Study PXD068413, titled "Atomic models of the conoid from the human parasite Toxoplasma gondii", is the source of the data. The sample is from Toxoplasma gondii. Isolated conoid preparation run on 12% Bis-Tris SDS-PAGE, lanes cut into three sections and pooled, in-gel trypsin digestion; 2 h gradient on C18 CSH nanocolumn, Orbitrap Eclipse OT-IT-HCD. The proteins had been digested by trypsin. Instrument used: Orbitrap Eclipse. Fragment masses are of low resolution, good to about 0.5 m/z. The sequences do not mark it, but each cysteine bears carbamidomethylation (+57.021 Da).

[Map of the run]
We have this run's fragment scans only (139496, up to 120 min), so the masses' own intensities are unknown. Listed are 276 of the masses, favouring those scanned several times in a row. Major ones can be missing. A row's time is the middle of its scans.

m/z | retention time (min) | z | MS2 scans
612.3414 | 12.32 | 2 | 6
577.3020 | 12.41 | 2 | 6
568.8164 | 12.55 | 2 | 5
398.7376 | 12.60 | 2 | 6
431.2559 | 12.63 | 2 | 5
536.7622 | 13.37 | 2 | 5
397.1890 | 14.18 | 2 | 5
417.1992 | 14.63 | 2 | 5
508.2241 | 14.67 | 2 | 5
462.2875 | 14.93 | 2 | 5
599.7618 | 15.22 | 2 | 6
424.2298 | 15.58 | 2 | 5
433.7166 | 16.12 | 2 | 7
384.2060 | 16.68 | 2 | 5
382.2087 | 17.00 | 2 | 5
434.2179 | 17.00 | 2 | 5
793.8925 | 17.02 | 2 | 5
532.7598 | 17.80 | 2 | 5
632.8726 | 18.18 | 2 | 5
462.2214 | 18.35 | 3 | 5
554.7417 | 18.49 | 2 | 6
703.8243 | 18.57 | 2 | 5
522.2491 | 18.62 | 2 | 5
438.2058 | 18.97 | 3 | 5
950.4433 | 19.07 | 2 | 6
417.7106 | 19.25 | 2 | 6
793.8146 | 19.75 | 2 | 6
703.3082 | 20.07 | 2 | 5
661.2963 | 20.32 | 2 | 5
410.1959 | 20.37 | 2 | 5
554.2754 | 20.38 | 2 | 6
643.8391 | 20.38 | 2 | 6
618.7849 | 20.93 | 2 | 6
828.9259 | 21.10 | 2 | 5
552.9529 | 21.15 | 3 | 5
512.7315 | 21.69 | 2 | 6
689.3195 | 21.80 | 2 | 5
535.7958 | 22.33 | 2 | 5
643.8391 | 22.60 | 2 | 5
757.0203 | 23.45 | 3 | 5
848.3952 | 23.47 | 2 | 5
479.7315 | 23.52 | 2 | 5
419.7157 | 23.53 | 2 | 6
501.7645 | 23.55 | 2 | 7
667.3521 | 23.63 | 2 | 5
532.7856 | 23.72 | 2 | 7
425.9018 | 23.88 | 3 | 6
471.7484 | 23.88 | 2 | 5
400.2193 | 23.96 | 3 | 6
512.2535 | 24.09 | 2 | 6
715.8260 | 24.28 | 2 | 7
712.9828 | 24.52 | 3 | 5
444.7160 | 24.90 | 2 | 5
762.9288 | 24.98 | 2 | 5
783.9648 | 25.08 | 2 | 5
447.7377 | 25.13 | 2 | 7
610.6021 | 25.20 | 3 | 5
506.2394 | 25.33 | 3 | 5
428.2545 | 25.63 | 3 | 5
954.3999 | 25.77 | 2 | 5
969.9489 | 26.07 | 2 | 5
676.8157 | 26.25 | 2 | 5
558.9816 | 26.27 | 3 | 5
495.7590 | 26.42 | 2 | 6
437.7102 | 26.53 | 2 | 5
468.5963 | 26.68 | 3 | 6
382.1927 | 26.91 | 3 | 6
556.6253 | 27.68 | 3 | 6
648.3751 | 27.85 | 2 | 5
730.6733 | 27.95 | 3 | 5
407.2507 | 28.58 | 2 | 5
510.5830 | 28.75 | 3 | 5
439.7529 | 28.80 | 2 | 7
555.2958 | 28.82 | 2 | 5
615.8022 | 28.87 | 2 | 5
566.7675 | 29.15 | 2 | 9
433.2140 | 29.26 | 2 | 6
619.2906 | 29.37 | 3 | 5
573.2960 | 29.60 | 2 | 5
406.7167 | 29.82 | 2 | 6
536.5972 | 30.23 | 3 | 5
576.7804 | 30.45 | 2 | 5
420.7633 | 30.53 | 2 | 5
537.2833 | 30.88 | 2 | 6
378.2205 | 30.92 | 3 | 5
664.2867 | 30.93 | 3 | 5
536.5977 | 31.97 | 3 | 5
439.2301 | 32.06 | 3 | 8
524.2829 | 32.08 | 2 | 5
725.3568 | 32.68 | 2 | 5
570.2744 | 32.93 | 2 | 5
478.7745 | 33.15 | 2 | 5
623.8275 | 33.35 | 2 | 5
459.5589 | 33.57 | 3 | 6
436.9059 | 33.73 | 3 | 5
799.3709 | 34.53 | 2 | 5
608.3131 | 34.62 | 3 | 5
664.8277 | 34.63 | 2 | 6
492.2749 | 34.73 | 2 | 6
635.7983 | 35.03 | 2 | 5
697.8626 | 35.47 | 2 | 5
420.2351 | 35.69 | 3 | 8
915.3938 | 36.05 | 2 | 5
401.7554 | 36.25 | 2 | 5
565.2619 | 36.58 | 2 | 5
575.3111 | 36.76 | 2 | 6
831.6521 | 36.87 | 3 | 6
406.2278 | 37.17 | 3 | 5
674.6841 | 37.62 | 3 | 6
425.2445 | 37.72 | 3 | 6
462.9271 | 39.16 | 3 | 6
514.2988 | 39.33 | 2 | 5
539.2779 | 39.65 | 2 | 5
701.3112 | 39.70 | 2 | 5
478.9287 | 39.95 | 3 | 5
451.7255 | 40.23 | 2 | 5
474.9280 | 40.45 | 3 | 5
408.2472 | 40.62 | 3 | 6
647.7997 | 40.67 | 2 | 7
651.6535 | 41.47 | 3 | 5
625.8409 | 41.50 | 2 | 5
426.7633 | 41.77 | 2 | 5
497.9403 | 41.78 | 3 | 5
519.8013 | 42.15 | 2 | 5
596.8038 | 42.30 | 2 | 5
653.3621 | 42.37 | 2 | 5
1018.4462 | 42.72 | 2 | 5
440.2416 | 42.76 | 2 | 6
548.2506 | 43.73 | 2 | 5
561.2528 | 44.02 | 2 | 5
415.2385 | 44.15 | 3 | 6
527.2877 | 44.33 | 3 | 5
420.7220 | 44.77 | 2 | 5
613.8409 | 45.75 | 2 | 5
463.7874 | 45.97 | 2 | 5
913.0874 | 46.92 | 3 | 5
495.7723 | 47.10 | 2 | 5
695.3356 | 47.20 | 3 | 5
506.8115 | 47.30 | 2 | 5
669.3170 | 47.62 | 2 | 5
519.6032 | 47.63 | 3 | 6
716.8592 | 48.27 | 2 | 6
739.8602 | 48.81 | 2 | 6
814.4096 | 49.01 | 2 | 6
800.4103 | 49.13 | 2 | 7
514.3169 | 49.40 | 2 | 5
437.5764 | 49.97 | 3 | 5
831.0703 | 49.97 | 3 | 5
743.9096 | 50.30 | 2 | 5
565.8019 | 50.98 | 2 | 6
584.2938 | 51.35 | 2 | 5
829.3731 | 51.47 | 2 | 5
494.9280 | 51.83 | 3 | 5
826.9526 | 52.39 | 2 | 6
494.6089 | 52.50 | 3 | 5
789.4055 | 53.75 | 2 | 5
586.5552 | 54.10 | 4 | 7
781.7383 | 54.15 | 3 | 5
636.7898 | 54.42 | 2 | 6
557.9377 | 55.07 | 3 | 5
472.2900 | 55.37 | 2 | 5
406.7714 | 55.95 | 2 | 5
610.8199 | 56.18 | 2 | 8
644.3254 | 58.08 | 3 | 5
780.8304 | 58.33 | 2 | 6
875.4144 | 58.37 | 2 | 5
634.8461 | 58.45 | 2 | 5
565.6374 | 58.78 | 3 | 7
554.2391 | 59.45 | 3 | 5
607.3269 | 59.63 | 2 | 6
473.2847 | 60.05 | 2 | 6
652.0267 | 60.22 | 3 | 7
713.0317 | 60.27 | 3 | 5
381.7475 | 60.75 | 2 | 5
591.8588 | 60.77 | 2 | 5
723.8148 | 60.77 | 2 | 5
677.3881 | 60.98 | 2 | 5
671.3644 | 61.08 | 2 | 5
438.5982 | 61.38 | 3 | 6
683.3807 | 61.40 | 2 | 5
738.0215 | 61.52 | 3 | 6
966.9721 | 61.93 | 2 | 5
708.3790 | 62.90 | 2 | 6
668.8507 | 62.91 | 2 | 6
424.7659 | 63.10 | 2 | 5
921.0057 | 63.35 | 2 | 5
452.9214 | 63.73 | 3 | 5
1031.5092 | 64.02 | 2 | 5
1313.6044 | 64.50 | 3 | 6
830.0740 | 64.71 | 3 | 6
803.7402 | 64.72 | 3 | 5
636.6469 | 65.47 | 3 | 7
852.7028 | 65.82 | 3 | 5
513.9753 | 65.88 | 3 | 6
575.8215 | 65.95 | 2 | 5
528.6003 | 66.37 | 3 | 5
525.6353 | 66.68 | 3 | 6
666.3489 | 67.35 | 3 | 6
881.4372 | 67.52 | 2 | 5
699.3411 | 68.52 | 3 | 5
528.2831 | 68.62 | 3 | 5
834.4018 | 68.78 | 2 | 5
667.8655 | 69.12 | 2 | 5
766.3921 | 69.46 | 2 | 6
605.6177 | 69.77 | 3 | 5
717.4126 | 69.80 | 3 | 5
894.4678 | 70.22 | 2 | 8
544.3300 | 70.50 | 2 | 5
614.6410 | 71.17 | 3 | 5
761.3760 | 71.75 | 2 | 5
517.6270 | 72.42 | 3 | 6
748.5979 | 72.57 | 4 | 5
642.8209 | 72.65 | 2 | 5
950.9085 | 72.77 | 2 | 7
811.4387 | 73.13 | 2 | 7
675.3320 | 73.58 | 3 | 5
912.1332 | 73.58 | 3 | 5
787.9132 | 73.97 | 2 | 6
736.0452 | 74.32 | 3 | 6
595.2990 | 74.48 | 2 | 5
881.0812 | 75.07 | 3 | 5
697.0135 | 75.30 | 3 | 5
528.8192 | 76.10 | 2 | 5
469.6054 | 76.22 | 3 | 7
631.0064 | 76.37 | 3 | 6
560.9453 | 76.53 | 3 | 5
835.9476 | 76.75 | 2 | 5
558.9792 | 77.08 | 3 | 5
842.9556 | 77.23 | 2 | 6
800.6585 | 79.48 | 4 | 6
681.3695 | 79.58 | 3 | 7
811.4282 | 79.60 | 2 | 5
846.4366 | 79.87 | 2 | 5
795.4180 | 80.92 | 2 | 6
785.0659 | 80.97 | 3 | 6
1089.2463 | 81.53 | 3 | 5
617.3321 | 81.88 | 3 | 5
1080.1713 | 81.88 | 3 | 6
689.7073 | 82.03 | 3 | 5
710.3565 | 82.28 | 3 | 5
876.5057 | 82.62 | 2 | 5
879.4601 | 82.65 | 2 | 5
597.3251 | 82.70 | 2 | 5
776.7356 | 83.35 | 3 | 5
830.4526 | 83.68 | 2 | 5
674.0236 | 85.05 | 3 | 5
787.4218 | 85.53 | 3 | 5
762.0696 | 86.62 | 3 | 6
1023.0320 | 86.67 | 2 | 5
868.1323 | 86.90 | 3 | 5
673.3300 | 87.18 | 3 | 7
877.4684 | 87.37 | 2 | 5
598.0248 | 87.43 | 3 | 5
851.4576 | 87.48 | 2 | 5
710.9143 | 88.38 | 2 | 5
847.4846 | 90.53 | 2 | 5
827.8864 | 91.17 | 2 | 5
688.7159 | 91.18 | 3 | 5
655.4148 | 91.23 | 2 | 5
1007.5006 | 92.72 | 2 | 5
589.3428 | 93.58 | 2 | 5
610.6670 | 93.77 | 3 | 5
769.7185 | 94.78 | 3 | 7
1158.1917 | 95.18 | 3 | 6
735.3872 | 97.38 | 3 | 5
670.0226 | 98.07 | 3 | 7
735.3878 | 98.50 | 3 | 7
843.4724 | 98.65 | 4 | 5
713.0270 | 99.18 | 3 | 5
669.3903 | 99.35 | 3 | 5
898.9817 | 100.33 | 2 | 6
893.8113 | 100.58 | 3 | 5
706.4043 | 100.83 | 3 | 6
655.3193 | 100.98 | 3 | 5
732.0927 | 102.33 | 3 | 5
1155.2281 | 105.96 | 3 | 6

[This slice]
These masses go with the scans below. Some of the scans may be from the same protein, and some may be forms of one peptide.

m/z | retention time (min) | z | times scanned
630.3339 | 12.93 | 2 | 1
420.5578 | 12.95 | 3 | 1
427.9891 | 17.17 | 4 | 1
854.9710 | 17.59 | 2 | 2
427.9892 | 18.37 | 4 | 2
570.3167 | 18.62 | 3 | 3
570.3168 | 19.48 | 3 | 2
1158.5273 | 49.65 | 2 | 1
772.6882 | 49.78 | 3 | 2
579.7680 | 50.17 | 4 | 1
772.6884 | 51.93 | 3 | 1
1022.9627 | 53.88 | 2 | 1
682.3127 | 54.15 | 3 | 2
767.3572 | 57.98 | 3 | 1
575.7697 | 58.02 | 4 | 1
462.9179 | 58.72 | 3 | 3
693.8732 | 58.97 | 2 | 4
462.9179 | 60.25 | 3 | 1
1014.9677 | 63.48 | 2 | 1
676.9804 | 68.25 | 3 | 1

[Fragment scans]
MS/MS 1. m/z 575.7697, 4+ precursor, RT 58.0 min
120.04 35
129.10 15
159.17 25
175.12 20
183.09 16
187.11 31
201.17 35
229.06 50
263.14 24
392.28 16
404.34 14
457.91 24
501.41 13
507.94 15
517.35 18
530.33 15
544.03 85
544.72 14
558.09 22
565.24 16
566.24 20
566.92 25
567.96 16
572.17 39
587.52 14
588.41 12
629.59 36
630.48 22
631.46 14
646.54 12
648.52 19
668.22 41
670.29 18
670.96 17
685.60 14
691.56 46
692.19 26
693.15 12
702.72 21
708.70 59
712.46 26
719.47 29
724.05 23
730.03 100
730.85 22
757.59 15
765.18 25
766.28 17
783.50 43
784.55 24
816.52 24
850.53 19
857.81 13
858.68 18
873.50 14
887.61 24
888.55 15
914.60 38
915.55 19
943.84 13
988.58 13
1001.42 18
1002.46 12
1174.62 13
First choice: IDADGDGKLSEADVMAFM[Oxidation]KDR [0.99]
Annotation: 120.04 (imm. F), 175.12 (y1+), 201.17 (a2+), 229.06 (b2+), 392.28 (y6++), 457.91 (y7++), 565.24 (y4+), 572.17 (y15+++), 629.59 (y17+++), 691.56 (y19+++), 708.70 (y12++), 712.46 (y5+), 730.03 (y20+++), 765.18 (y13++), 783.50 (y6+), 784.55 (y6+ isotope), 857.81 (y15++), 914.60 (y7+), 915.55 (y7+ isotope), 943.84 (y17++), 1001.42 (y18++)

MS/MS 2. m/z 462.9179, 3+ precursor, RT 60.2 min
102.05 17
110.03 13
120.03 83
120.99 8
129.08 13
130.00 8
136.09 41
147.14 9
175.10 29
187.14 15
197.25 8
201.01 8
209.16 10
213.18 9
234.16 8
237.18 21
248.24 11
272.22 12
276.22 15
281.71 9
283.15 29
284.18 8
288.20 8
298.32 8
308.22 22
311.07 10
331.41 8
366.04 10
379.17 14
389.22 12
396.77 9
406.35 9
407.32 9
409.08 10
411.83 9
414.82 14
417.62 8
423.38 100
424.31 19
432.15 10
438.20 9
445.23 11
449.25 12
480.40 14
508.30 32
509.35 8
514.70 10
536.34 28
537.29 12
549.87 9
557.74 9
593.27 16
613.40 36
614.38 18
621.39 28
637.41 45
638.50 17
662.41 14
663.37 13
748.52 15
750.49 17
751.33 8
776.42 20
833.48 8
First choice: VHAAELETIFTR [0.99]
Annotation: 110.03 (imm. H), 120.03 (imm. F), 175.10 (y1+), 209.16 (a2+), 237.18 (b2+), 276.22 (y2+), 308.22 (b3+), 379.17 (b4+), 423.38 (y3+), 424.31 (y3+ isotope), 508.30 (b5+), 509.35 (b5+ isotope), 536.34 (y4+), 537.29 (y4+ isotope), 621.39 (b6+), 637.41 (y5+), 638.50 (y5+ isotope), 750.49 (b7+), 751.33 (b7+ isotope), 833.48 (b8-H2O+)

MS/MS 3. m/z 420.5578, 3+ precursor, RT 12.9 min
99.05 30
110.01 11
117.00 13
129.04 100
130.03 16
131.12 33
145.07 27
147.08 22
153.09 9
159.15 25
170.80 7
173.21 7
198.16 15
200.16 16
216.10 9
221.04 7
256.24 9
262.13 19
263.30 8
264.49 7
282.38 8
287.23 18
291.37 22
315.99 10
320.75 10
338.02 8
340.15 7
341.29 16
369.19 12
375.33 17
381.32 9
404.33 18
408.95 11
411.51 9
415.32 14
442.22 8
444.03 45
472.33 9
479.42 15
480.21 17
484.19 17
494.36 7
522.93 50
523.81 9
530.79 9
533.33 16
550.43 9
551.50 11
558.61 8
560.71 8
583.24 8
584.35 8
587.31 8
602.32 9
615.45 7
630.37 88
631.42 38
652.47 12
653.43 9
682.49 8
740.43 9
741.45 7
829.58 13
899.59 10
First choice: GSASAGAKPSALDK [0.99]
Annotation: 117.00 (a2+), 129.04 (y1-H2O+), 145.07 (b2+), 147.08 (y1+), 198.16 (b3-H2O+), 216.10 (b3+), 262.13 (y2+), 315.99 (b8++ or y6++), 375.33 (y3+), 415.32 (y8++), 444.03 (y9++), 479.42 (y10++), 522.93 (y11++), 533.33 (y5+), 558.61 (y12++), 602.32 (y13++ or a8+), 630.37 (y6+ or b8+), 829.58 (y8+)

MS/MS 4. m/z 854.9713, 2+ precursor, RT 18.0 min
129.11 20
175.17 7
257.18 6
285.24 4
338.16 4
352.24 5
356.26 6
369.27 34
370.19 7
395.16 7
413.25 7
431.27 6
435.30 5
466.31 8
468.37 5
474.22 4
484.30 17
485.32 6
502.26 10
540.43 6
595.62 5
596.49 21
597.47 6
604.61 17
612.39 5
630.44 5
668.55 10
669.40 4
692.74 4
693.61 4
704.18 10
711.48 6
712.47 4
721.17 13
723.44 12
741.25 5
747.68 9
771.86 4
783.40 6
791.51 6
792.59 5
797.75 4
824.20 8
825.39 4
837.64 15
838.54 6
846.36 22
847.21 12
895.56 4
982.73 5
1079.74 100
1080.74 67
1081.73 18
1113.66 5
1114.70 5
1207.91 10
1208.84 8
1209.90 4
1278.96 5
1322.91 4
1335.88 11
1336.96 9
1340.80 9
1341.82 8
Compared with scan 3, this peptide measures about 449.28 Da heavier. Moved by the same mass, divided by the ion's charge: scan 3's y1+ to 596.49 (y5+ here), y2+ to 711.48 (y6+ here), y5+ to 982.73 (y9+ here), y8+ to 1278.96 (y12+ here), y9++ to 668.55 (y13++ here).
First choice: GSASAGAKPSALDKVPPR [0.99]
Annotation: 175.17 (y1+), 285.24 (b4-H2O+), 352.24 (y3-NH3+), 356.26 (b5-H2O+), 369.27 (y3+), 370.19 (y3+ isotope), 413.25 (b6-H2O+), 431.27 (b6+), 468.37 (y4+), 474.22 (a7+), 484.30 (b7-H2O+), 502.26 (b7+), 540.43 (y10++), 596.49 (y5+), 597.47 (y5+ isotope), 604.61 (y11++), 612.39 (b8-H2O+), 630.44 (b8+), 668.55 (y13++), 704.18 (y14++), 711.48 (y6+), 747.68 (y15++), 846.36 (p-H2O++), 895.56 (y8+), 982.73 (y9+), 1079.74 (y10+), 1080.74 (y10+ isotope), 1113.66 (b13+), 1207.91 (y11+), 1208.84 (y11+ isotope), 1278.96 (y12+), 1322.91 (b15-H2O+), 1335.88 (y13+), 1336.96 (y13+ isotope), 1340.80 (b15+), 1341.82 (b15+ isotope)

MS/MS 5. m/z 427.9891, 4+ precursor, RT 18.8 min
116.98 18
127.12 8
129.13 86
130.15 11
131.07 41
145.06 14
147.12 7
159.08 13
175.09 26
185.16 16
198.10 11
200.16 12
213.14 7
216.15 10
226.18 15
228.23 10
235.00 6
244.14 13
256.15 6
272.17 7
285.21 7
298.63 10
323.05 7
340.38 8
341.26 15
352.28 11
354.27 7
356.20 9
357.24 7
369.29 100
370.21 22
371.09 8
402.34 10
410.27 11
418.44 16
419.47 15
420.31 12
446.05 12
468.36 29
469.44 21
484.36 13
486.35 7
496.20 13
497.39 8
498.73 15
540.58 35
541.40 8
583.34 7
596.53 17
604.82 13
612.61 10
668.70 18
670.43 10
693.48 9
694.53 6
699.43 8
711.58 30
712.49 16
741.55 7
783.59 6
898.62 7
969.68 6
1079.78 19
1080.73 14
Same neutral mass as scan 4, at another charge. Shared peaks include that scan's y3+, y4+, y5+, y6+, y10+, y10++, y11++ and y13++.
First choice: GSASAGAKPSALDKVPPR [0.99]
Annotation: 116.98 (a2+), 127.12 (b2-H2O+), 145.06 (b2+), 175.09 (y1+), 185.16 (y3++), 198.10 (b3-H2O+), 216.15 (b3+), 235.00 (y4++), 272.17 (y2+), 285.21 (b4-H2O+), 352.28 (y3-NH3+), 356.20 (b5-H2O+ or y6++), 369.29 (y3+), 370.21 (y3+ isotope), 446.05 (y13+++), 468.36 (y4+), 484.36 (b7-H2O+), 540.58 (y10++), 596.53 (y5+), 604.82 (y11++), 668.70 (y13++), 693.48 (y6-H2O+), 711.58 (y6+), 712.49 (y6+ isotope), 1079.78 (y10+), 1080.73 (y10+ isotope)

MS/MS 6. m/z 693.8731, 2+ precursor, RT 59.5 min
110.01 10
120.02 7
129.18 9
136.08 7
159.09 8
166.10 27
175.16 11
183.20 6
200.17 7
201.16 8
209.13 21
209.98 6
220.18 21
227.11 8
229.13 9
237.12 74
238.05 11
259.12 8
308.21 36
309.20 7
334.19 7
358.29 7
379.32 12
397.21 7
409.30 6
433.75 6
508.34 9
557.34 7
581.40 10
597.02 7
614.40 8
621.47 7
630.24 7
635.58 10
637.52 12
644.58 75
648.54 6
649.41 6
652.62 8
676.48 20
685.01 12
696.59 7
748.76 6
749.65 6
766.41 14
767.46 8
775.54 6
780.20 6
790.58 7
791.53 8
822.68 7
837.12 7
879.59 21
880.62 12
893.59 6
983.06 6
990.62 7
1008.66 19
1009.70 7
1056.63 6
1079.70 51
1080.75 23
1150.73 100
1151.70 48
The same neutral mass as scan 2, in a different charge state. Recurring here: that scan's b2+, b3+, b4+, b5+, b6+, y1+ and y5+.
First choice: VHAAELETIFTR [0.99]
Annotation: 175.16 (y1+), 209.13 (a2+), 220.18 (b2-NH3+), 237.12 (b2+), 308.21 (b3+), 379.32 (b4+), 508.34 (b5+), 621.47 (b6+), 635.58 (y11-H2O++), 637.52 (y5+), 644.58 (y11++), 685.01 (p-H2O++), 766.41 (y6+), 767.46 (y6+ isotope), 879.59 (y7+), 880.62 (y7+ isotope), 990.62 (y8-H2O+), 1008.66 (y8+), 1009.70 (y8+ isotope), 1079.70 (y9+), 1080.75 (y9+ isotope), 1150.73 (y10+), 1151.70 (y10+ isotope)

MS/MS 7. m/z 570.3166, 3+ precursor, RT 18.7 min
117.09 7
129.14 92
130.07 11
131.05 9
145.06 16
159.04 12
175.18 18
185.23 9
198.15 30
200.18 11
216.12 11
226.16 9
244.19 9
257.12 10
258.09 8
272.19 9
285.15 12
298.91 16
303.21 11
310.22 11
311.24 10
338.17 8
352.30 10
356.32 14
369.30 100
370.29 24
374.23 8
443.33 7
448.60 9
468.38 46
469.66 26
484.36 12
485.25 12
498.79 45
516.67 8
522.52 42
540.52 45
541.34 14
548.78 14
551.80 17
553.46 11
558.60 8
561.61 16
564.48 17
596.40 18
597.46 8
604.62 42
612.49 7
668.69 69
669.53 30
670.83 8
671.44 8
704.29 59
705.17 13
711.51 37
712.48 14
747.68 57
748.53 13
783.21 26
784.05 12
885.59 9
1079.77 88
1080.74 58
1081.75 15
The same neutral mass as scan 4, at another charge. The peaks in common include that scan's y5+, y6+, y10+, y10++, y11++, y13++, y14++ and y15++.
First choice: GSASAGAKPSALDKVPPR [0.99]
Annotation: 117.09 (a2+), 145.06 (b2+), 175.18 (y1+), 185.23 (y3++), 198.15 (b3-H2O+), 216.12 (b3+), 272.19 (y2+), 285.15 (b4-H2O+), 298.91 (y5++), 303.21 (b4+), 352.30 (y3-NH3+), 356.32 (y6++ or b5-H2O+), 369.30 (y3+), 370.29 (y3+ isotope), 374.23 (b5+), 443.33 (b11++), 468.38 (y4+), 484.36 (b7-H2O+), 498.79 (y15+++), 522.52 (y16+++), 540.52 (y10++), 564.48 (p-H2O+++), 596.40 (y5+), 597.46 (y5+ isotope), 604.62 (y11++), 668.69 (y13++), 670.83 (b15++), 704.29 (y14++), 711.51 (y6+), 712.48 (y6+ isotope), 747.68 (y15++), 783.21 (y16++), 885.59 (b11+), 1079.77 (y10+), 1080.74 (y10+ isotope)

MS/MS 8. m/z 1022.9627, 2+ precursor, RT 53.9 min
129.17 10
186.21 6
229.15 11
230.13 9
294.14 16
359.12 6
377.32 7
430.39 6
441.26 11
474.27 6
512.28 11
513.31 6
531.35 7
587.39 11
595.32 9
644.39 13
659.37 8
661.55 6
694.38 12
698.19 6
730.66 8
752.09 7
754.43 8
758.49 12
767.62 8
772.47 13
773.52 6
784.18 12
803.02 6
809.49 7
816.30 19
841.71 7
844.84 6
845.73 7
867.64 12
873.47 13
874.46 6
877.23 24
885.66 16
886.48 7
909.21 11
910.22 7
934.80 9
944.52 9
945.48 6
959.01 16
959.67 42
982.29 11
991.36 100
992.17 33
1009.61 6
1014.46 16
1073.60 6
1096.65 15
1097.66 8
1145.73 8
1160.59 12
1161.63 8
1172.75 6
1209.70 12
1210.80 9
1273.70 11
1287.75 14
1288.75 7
Relative to scan 1, the neutral mass is about 255.14 Da lighter. The peaks in common include scan 1's b2+. Moved by the same mass, divided by the ion's charge: scan 1's y7+ to 659.37 (y5+ here), y17++ to 816.30 (y15++ here).
First choice: IDADGDGKLSEADVM[Oxidation]AFM[Oxidation]K [0.99]
Annotation: 129.17 (y1-H2O+), 229.15 (b2+), 294.14 (y2+), 441.26 (y3+), 512.28 (y4+), 587.39 (b6+), 644.39 (b7+), 659.37 (y5+), 754.43 (b8-H2O+), 758.49 (y6+), 772.47 (b8+), 773.52 (b8+ isotope), 803.02 (b16++), 816.30 (y15++), 867.64 (b9-H2O+ or b17-H2O++), 873.47 (y7+), 874.46 (y7+ isotope), 885.66 (b9+), 886.48 (b9+ isotope), 909.21 (y17++), 944.52 (y8+), 945.48 (y8+ isotope), 1160.59 (y10+), 1161.63 (y10+ isotope), 1172.75 (b12+), 1273.70 (y11+), 1287.75 (b13+), 1288.75 (b13+ isotope)

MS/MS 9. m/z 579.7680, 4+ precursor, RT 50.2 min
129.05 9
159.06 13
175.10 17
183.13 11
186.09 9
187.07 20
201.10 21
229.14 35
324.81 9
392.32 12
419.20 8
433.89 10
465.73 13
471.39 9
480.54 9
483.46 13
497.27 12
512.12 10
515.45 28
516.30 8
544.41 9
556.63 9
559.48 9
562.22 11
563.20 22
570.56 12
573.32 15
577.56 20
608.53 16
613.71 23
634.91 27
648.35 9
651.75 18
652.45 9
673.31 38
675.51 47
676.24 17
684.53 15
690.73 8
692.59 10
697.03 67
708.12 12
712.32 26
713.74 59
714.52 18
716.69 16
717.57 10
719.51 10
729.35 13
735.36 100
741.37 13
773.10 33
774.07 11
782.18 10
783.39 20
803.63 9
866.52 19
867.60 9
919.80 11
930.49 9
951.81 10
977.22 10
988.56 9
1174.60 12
Compared with scan 1, this peptide measures about 15.99 Da heavier. Recurring here: that scan's b2+, y1+, y5+, y6+ and y6++. Moved by the same mass, divided by the ion's charge: scan 1's y7+ to 930.49, y7++ to 465.73, y12++ to 716.69, y13++ to 773.10, y17++ to 951.81.
First choice: IDADGDGKLSEADVM[Oxidation]AFM[Oxidation]KDR [0.99]
Annotation: 175.10 (y1+), 201.10 (a2+), 229.14 (b2+), 392.32 (y6++), 465.73 (y7++), 608.53 (y10++), 634.91 (y17+++), 697.03 (y19+++), 712.32 (y5+), 716.69 (y12++), 735.36 (y20+++), 773.10 (y13++), 783.39 (y6+), 930.49 (y7+), 951.81 (y17++)

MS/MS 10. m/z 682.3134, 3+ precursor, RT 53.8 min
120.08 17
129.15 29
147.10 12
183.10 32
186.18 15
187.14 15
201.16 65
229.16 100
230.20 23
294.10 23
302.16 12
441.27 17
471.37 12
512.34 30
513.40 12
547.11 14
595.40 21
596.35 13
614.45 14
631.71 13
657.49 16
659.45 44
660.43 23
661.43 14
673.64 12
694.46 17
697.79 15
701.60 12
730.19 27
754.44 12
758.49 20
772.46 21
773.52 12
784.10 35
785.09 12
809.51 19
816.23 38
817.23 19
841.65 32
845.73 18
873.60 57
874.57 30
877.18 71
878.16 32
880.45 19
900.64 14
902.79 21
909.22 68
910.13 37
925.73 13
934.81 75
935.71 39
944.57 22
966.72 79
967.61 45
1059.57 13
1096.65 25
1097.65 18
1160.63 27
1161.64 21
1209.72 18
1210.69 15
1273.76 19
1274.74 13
The same neutral mass as scan 8, at another charge and at about the same time. The peaks in common include that scan's y4+, y5+, y6+, y8+, y10+, y11+, y15++ and y17++.
First choice: IDADGDGKLSEADVM[Oxidation]AFM[Oxidation]K [0.99]
Annotation: 120.08 (imm. F), 129.15 (y1-H2O+), 147.10 (y1+), 201.16 (a2+), 229.16 (b2+), 294.10 (y2+), 441.27 (y3+), 512.34 (y4+), 513.40 (y4+ isotope), 659.45 (y5+), 660.43 (y5+ isotope), 701.60 (y12++), 730.19 (y13++), 754.44 (b8-H2O+), 758.49 (y6+), 772.46 (b8+), 773.52 (b8+ isotope), 816.23 (y15++), 873.60 (y7+ or y16++), 909.22 (y17++), 944.57 (y8+), 966.72 (y18++), 1160.63 (y10+), 1161.64 (y10+ isotope), 1273.76 (y11+), 1274.74 (y11+ isotope)

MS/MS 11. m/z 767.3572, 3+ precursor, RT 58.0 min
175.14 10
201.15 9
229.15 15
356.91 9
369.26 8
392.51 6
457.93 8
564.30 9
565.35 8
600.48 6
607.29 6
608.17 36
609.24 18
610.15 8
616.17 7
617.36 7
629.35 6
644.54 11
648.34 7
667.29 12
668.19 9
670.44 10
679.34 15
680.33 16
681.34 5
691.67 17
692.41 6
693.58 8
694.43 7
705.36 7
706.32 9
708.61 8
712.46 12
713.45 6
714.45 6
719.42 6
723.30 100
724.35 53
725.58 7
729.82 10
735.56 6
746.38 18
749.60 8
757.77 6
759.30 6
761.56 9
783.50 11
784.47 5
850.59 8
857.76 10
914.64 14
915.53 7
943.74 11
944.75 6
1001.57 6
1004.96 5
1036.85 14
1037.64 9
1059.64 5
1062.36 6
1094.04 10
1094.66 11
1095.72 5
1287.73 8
Same neutral mass as scan 1, at another charge and at about the same time. The peaks in common include that scan's y6++, y7+, y7++, y12++, y15++, y17++, y19+++ and y20+++.
First choice: IDADGDGKLSEADVMAFM[Oxidation]KDR [0.99]
Annotation: 175.14 (y1+), 201.15 (a2+), 229.15 (b2+), 356.91 (y5++), 392.51 (y6++), 457.93 (y7++), 600.48 (y10++), 644.54 (b13++ or b7+), 691.67 (y19+++), 708.61 (y12++), 712.46 (y5+), 713.45 (y5+ isotope), 729.82 (y20+++), 759.30 (b15++), 761.56 (p-H2O+++), 783.50 (y6+), 784.47 (y6+ isotope), 857.76 (y15++), 914.64 (y7+), 915.53 (y7+ isotope), 943.74 (y17++), 1036.85 (y19++), 1094.04 (y20++), 1287.73 (b13+)

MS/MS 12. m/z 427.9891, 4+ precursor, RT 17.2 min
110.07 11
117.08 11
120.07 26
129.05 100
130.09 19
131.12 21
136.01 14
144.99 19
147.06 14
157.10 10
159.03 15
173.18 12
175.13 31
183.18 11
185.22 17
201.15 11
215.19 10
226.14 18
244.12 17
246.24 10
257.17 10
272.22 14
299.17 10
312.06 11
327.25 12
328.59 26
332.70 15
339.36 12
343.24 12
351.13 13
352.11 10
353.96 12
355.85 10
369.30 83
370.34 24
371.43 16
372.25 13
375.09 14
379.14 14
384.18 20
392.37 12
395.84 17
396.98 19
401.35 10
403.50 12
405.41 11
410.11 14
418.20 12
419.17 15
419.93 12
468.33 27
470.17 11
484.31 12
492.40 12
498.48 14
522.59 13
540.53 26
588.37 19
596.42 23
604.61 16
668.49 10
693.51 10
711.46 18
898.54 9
The same precursor as scan 5, but 2 min earlier. Shared peaks include scan 5's y2+, y3+, y4+, y5+, y6+, y10++, y11++ and y13++.
First choice: GSASAGAKPSALDKVPPR [0.99]
Annotation: 117.08 (a2+), 144.99 (b2+), 157.10 (y1-H2O+), 175.13 (y1+), 272.22 (y2+), 369.30 (y3+), 370.34 (y3+ isotope), 468.33 (y4+), 540.53 (y10++), 596.42 (y5+), 604.61 (y11++), 668.49 (y13++), 711.46 (y6+)

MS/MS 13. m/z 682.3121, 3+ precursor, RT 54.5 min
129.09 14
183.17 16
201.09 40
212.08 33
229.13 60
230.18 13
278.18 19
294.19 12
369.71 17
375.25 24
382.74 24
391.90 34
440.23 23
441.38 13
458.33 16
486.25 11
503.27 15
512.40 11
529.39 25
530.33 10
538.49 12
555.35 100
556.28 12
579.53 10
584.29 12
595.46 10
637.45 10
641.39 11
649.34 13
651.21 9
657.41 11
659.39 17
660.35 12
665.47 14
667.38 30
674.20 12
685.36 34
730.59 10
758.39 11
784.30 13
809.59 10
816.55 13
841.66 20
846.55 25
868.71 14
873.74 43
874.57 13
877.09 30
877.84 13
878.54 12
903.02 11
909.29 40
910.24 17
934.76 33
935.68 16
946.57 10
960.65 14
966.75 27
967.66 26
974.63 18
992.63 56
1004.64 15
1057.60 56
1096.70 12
The same neutral mass as scan 8, in a different charge state. The peaks in common include scan 8's b2+, y2+, y4+, y5+, y6+ and y17++.
First choice: IDADGDGKLSEADVM[Oxidation]AFM[Oxidation]K [0.99]
Annotation: 129.09 (y1-H2O+), 201.09 (a2+), 229.13 (b2+), 294.19 (y2+), 512.40 (y4+), 637.45 (y11++), 641.39 (y5-H2O+), 659.39 (y5+), 758.39 (y6+), 873.74 (y16++), 909.29 (y17++), 966.75 (y18++)

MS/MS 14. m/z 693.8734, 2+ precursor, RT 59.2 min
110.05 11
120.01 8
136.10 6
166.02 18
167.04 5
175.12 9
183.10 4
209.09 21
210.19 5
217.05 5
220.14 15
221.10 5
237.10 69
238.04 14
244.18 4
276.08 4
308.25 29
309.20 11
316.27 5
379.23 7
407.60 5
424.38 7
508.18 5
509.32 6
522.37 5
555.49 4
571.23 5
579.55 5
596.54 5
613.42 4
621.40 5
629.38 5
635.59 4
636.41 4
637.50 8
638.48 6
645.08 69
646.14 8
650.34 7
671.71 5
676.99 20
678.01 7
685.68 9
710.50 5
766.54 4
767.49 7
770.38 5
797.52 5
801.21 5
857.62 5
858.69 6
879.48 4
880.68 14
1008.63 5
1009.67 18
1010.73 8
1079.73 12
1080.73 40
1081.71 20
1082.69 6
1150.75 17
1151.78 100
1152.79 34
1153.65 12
The same neutral mass as scan 2, at another charge. Shared peaks include scan 2's b2+, b3+, b4+, b5+, b6+, y1+, y2+ and y5+.
First choice: VHAAELETIFTR [0.99]
Annotation: 110.05 (imm. H), 175.12 (y1+), 209.09 (a2+), 237.10 (b2+), 276.08 (y2+), 308.25 (b3+), 379.23 (b4+), 508.18 (b5+), 621.40 (b6+), 637.50 (y5+), 766.54 (y6+), 879.48 (y7+), 1008.63 (y8+), 1079.73 (y9+), 1150.75 (y10+)

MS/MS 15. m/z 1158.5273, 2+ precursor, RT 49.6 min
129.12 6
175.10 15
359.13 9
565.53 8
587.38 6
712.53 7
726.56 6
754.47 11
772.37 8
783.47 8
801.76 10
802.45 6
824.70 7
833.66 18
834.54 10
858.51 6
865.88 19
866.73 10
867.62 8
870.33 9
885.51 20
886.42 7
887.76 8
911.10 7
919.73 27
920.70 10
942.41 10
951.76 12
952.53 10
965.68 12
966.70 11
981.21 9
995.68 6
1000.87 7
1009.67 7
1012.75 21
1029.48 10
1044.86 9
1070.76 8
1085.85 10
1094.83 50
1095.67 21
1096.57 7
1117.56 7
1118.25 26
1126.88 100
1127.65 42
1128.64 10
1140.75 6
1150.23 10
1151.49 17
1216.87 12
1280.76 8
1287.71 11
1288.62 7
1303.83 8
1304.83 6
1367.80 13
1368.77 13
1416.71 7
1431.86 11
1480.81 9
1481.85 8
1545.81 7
The same neutral mass as scan 9, in a different charge state. The peaks in common include that scan's y1+, y5+, y6+ and y17++.
First choice: IDADGDGKLSEADVM[Oxidation]AFM[Oxidation]KDR [0.99]
Annotation: 175.10 (y1+), 565.53 (y4+), 587.38 (b6+), 712.53 (y5+), 754.47 (b8-H2O+), 772.37 (b8+), 783.47 (y6+), 865.88 (y15++), 885.51 (b9+), 886.42 (b9+ isotope), 951.76 (y17++), 1029.48 (y8+), 1044.86 (y19++), 1287.71 (b13+), 1288.62 (b13+ isotope), 1368.77 (b14-H2O+), 1431.86 (y12+)

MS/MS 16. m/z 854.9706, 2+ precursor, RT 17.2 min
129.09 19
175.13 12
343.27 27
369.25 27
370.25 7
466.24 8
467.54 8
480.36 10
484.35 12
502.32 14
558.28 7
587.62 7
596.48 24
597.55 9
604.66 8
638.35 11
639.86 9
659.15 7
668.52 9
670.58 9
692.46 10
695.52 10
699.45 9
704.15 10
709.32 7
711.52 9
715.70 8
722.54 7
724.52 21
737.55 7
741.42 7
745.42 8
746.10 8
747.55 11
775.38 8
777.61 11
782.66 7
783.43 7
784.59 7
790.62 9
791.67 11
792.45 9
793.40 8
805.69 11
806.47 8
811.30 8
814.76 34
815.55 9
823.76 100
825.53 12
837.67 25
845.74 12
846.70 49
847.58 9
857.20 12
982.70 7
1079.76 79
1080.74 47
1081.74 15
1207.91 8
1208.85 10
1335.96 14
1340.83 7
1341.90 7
The same neutral mass as scan 5, in a different charge state, but 2 min earlier. Shared peaks include scan 5's y1+, y3+, y5+, y6+, y10+, y11++ and y13++.
First choice: GSASAGAKPSALDKVPPR [0.99]
Annotation: 175.13 (y1+), 369.25 (y3+), 370.25 (y3+ isotope), 484.35 (b7-H2O+), 502.32 (b7+), 596.48 (y5+), 597.55 (y5+ isotope), 604.66 (y11++), 668.52 (y13++), 699.45 (a9+), 704.15 (y14++), 709.32 (b9-H2O+), 711.52 (y6+), 747.55 (y15++), 814.76 (b10+), 982.70 (y9+), 1079.76 (y10+), 1080.74 (y10+ isotope), 1207.91 (y11+), 1335.96 (y13+), 1340.83 (b15+)

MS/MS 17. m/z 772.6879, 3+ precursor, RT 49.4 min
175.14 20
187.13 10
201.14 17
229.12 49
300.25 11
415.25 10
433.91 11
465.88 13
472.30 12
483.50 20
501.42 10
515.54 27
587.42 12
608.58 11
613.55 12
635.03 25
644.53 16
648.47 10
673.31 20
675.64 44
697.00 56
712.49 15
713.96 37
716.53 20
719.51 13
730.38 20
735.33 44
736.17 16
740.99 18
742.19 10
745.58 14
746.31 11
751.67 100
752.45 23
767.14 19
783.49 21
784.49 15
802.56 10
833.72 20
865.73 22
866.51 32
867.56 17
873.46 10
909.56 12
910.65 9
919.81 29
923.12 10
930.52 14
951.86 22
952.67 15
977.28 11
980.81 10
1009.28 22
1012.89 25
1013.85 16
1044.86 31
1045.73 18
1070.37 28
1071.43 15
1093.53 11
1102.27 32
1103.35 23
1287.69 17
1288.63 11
The same neutral mass as scan 9, at another charge. The peaks in common include that scan's y6+, y7+, y7++, y10++, y12++, y17++, y19+++ and y20+++.
First choice: IDADGDGKLSEADVM[Oxidation]AFM[Oxidation]KDR [0.99]
Annotation: 175.14 (y1+), 201.14 (a2+), 229.12 (b2+), 300.25 (b3+), 415.25 (b4+), 465.88 (y7++), 472.30 (b5+), 608.58 (y10++), 644.53 (b13++), 697.00 (y19+++), 712.49 (y5+), 716.53 (y12++), 735.33 (y20+++), 783.49 (y6+), 865.73 (y15++), 923.12 (y16++), 930.52 (y7+), 951.86 (y17++), 1009.28 (y18++), 1044.86 (y19++), 1102.27 (y20++), 1287.69 (b13+), 1288.63 (b13+ isotope)

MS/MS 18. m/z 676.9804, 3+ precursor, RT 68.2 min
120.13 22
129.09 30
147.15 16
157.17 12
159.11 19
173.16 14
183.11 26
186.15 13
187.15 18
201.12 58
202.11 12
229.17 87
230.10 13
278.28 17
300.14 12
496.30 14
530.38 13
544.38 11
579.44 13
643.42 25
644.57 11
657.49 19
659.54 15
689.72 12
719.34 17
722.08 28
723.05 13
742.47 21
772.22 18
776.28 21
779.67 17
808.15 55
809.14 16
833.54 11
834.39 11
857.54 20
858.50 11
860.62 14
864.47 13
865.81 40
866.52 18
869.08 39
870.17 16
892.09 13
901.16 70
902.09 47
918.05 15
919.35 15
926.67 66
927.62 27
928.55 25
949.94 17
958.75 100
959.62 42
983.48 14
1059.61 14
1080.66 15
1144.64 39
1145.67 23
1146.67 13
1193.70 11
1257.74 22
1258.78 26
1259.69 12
Compared with scan 8, the neutral mass is about 15.99 Da lighter. Recurring here: scan 8's b2+. Shifted by that mass: scan 8's y2+ to 278.28, y4+ to 496.30, y5+ to 643.42, y6+ to 742.47, y7+ to 857.54.
First choice: IDADGDGKLSEADVM[Oxidation]AFMK [0.98]
Annotation: 120.13 (imm. F), 147.15 (y1+), 201.12 (a2+), 229.17 (b2+), 278.28 (y2+), 300.14 (b3+), 496.30 (y4+), 643.42 (y5+), 722.08 (y13++), 742.47 (y6+), 779.67 (y14++), 808.15 (y15++), 857.54 (y7+), 858.50 (y7+ isotope), 865.81 (y16++), 901.16 (y17++), 928.55 (y8+), 958.75 (y18++), 1144.64 (y10+), 1145.67 (y10+ isotope), 1257.74 (y11+)

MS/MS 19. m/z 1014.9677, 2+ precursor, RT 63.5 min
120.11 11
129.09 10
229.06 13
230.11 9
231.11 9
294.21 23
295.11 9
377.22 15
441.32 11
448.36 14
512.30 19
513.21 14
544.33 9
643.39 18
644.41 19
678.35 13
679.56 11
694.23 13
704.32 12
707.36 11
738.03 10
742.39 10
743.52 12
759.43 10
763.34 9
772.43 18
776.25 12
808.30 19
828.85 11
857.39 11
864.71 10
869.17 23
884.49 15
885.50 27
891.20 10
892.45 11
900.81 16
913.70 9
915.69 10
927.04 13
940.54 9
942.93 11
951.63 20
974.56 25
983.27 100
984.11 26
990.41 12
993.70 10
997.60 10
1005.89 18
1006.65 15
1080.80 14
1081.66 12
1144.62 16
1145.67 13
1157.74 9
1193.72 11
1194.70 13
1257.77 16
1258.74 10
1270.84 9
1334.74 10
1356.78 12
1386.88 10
The same neutral mass as scan 18, in a different charge state, but 5 min earlier. A modification may sit on another residue here, which would move the fragments between the two sites. Recurring here: that scan's b2+, y5+, y6+, y7+, y10+ and y11+.
First choice: IDADGDGKLSEADVMAFM[Oxidation]K [0.99]
Annotation: 120.11 (imm. F), 129.09 (y1-H2O+), 229.06 (b2+), 294.21 (y2+), 441.32 (y3+), 512.30 (y4+), 643.39 (y5+), 644.41 (b7+), 742.39 (y6+), 772.43 (b8+), 857.39 (y7+), 885.50 (b9+), 1005.89 (p-H2O++), 1144.62 (y10+), 1145.67 (y10+ isotope), 1257.77 (y11+), 1258.74 (y11+ isotope)

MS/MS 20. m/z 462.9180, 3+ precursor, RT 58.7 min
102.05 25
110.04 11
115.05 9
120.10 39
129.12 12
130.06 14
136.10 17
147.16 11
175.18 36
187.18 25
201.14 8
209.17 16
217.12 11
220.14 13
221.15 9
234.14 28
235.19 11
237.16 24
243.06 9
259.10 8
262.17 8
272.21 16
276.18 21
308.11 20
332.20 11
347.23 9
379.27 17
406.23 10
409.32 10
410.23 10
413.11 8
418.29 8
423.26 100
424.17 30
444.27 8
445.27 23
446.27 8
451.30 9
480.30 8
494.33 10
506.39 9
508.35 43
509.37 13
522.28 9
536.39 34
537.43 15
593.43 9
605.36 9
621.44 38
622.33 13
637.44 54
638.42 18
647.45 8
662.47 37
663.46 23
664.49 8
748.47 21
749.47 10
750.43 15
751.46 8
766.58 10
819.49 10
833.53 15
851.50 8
Same neutral mass as scan 14, at another charge and at about the same time. Shared peaks include that scan's b2+, b4+, b5+, b6+, y1+, y2+, y5+ and y6+.
First choice: VHAAELETIFTR [0.99]
Annotation: 110.04 (imm. H), 120.10 (imm. F), 175.18 (y1+), 209.17 (a2+), 237.16 (b2+), 276.18 (y2+), 379.27 (b4+), 406.23 (y3-NH3+), 423.26 (y3+), 424.17 (y3+ isotope), 480.30 (a5+), 508.35 (b5+), 509.37 (b5+ isotope), 536.39 (y4+), 537.43 (y4+ isotope), 621.44 (b6+), 622.33 (b6+ isotope), 637.44 (y5+), 638.42 (y5+ isotope), 750.43 (b7+), 751.46 (b7+ isotope), 766.58 (y6+), 851.50 (b8+)

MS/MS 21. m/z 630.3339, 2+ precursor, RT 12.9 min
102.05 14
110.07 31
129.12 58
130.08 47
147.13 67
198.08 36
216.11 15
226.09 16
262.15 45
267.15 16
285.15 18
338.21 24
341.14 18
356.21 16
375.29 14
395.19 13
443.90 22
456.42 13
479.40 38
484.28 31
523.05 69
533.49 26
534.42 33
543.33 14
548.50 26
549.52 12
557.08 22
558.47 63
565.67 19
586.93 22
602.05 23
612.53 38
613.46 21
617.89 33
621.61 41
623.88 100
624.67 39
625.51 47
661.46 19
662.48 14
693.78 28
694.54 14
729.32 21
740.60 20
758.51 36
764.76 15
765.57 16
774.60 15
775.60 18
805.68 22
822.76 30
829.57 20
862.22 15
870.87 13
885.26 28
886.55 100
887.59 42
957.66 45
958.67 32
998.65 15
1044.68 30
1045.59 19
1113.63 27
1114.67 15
Same neutral mass as scan 3, in a different charge state and at about the same time. Shared peaks include that scan's y1+, y2+, y3+, y8+, y9++, y10++, y11++ and y12++.
First choice: GSASAGAKPSALDK [0.99]
Annotation: 129.12 (y1-H2O+), 147.13 (y1+), 198.08 (b3-H2O+), 216.11 (b3+), 262.15 (y2+), 285.15 (b4-H2O+), 356.21 (b5-H2O+), 375.29 (y3+), 443.90 (y9++), 479.40 (y10++), 484.28 (b7-H2O+), 523.05 (y11++), 558.47 (y12++), 602.05 (y13++), 621.61 (p-H2O++), 758.51 (y7+), 829.57 (y8+), 886.55 (y9+), 887.59 (y9+ isotope), 957.66 (y10+), 958.67 (y10+ isotope), 998.65 (b12+), 1044.68 (y11+), 1045.59 (y11+ isotope), 1113.63 (b13+), 1114.67 (b13+ isotope)

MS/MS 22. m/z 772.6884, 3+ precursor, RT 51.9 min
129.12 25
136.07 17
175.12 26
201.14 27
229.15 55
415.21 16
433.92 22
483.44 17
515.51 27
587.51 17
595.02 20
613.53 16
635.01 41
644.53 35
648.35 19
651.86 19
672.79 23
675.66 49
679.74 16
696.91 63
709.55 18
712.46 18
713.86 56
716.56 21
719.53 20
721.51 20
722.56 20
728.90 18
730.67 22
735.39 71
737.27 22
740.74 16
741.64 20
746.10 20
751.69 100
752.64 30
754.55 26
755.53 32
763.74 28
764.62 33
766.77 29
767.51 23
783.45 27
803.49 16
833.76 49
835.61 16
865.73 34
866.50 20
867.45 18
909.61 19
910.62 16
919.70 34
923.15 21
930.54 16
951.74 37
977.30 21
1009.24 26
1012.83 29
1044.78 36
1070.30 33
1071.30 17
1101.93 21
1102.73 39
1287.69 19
The same neutral mass as scan 9, in a different charge state, but 2 min later. Shared peaks include that scan's y5+, y6+, y7+, y12++, y17++, y17+++, y19+++ and y20+++.
First choice: IDADGDGKLSEADVM[Oxidation]AFM[Oxidation]KDR [0.99]
Annotation: 175.12 (y1+), 201.14 (a2+), 229.15 (b2+), 415.21 (b4+), 515.51 (y8++), 635.01 (y17+++), 644.53 (b13++), 672.79 (y11++), 696.91 (y19+++), 712.46 (y5+), 716.56 (y12++), 735.39 (y20+++), 767.51 (b15++), 783.45 (y6+), 865.73 (y15++), 923.15 (y16++), 930.54 (y7+), 951.74 (y17++), 1009.24 (y18++), 1044.78 (y19++), 1101.93 (y20++), 1287.69 (b13+)

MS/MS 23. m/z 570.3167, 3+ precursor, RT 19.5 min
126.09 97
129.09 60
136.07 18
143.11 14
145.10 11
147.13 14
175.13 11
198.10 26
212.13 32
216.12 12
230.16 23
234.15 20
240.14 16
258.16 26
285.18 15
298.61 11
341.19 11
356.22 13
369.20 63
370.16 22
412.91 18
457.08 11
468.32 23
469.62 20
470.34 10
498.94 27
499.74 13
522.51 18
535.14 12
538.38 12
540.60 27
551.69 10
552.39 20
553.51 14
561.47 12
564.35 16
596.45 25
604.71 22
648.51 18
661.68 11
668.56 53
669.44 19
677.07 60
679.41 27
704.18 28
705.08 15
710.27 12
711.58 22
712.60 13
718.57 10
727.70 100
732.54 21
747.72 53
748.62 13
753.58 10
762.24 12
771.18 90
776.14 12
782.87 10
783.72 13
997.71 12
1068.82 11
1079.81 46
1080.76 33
The same neutral mass as scan 4, at another charge, but 2 min later. Shared peaks include that scan's y5+, y6+, y10+, y10++, y11++, y13++, y14++ and y15++.
First choice: GSASAGAKPSALDKVPPR [0.99]
Annotation: 145.10 (b2+), 175.13 (y1+), 198.10 (b3-H2O+), 216.12 (b3+), 285.18 (b4-H2O+), 356.22 (b5-H2O+ or y6++), 369.20 (y3+), 370.16 (y3+ isotope), 412.91 (y7++), 468.32 (y4+), 498.94 (y15+++), 540.60 (y10++), 551.69 (y17+++), 596.45 (y5+), 604.71 (y11++), 668.56 (y13++), 704.18 (y14++), 711.58 (y6+), 727.70 (b9+), 747.72 (y15++), 1079.81 (y10+), 1080.76 (y10+ isotope)

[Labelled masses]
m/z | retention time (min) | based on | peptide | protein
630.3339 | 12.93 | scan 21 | GSASAGAKPSALDK | CAM1
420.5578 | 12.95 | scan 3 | GSASAGAKPSALDK | CAM1
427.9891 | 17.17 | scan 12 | GSASAGAKPSALDKVPPR | CAM1
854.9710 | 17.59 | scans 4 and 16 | GSASAGAKPSALDKVPPR | CAM1
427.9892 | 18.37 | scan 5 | GSASAGAKPSALDKVPPR | CAM1
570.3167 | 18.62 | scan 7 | GSASAGAKPSALDKVPPR | CAM1
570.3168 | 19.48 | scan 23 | GSASAGAKPSALDKVPPR | CAM1
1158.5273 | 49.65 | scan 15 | IDADGDGKLSEADVM[Oxidation]AFM[Oxidation]KDR | CAM1
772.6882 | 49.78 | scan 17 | IDADGDGKLSEADVM[Oxidation]AFM[Oxidation]KDR | CAM1
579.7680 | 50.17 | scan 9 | IDADGDGKLSEADVM[Oxidation]AFM[Oxidation]KDR | CAM1
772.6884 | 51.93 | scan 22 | IDADGDGKLSEADVM[Oxidation]AFM[Oxidation]KDR | CAM1
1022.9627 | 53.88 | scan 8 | IDADGDGKLSEADVM[Oxidation]AFM[Oxidation]K | CAM1
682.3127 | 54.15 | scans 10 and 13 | IDADGDGKLSEADVM[Oxidation]AFM[Oxidation]K | CAM1
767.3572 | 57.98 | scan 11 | IDADGDGKLSEADVMAFM[Oxidation]KDR | CAM1
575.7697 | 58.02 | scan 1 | IDADGDGKLSEADVMAFM[Oxidation]KDR | CAM1
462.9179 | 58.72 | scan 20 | VHAAELETIFTR | CAM1
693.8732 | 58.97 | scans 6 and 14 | VHAAELETIFTR | CAM1
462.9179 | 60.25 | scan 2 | VHAAELETIFTR | CAM1
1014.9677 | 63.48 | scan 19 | IDADGDGKLSEADVMAFM[Oxidation]K | CAM1
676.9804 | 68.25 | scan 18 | IDADGDGKLSEADVM[Oxidation]AFMK | CAM1

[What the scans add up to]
- Scans 1, 2, 3, 4, 5, 6, 7, 8, 9, 10, 11, 12, 13, 14, 15, 16, 17, 18, 19, 20, 21, 22 and 23: 5 peptides of Calmodulin (CAM1, A0A125YXA6). These scans cover residues 5-22 and 25-57 of its 179 residues.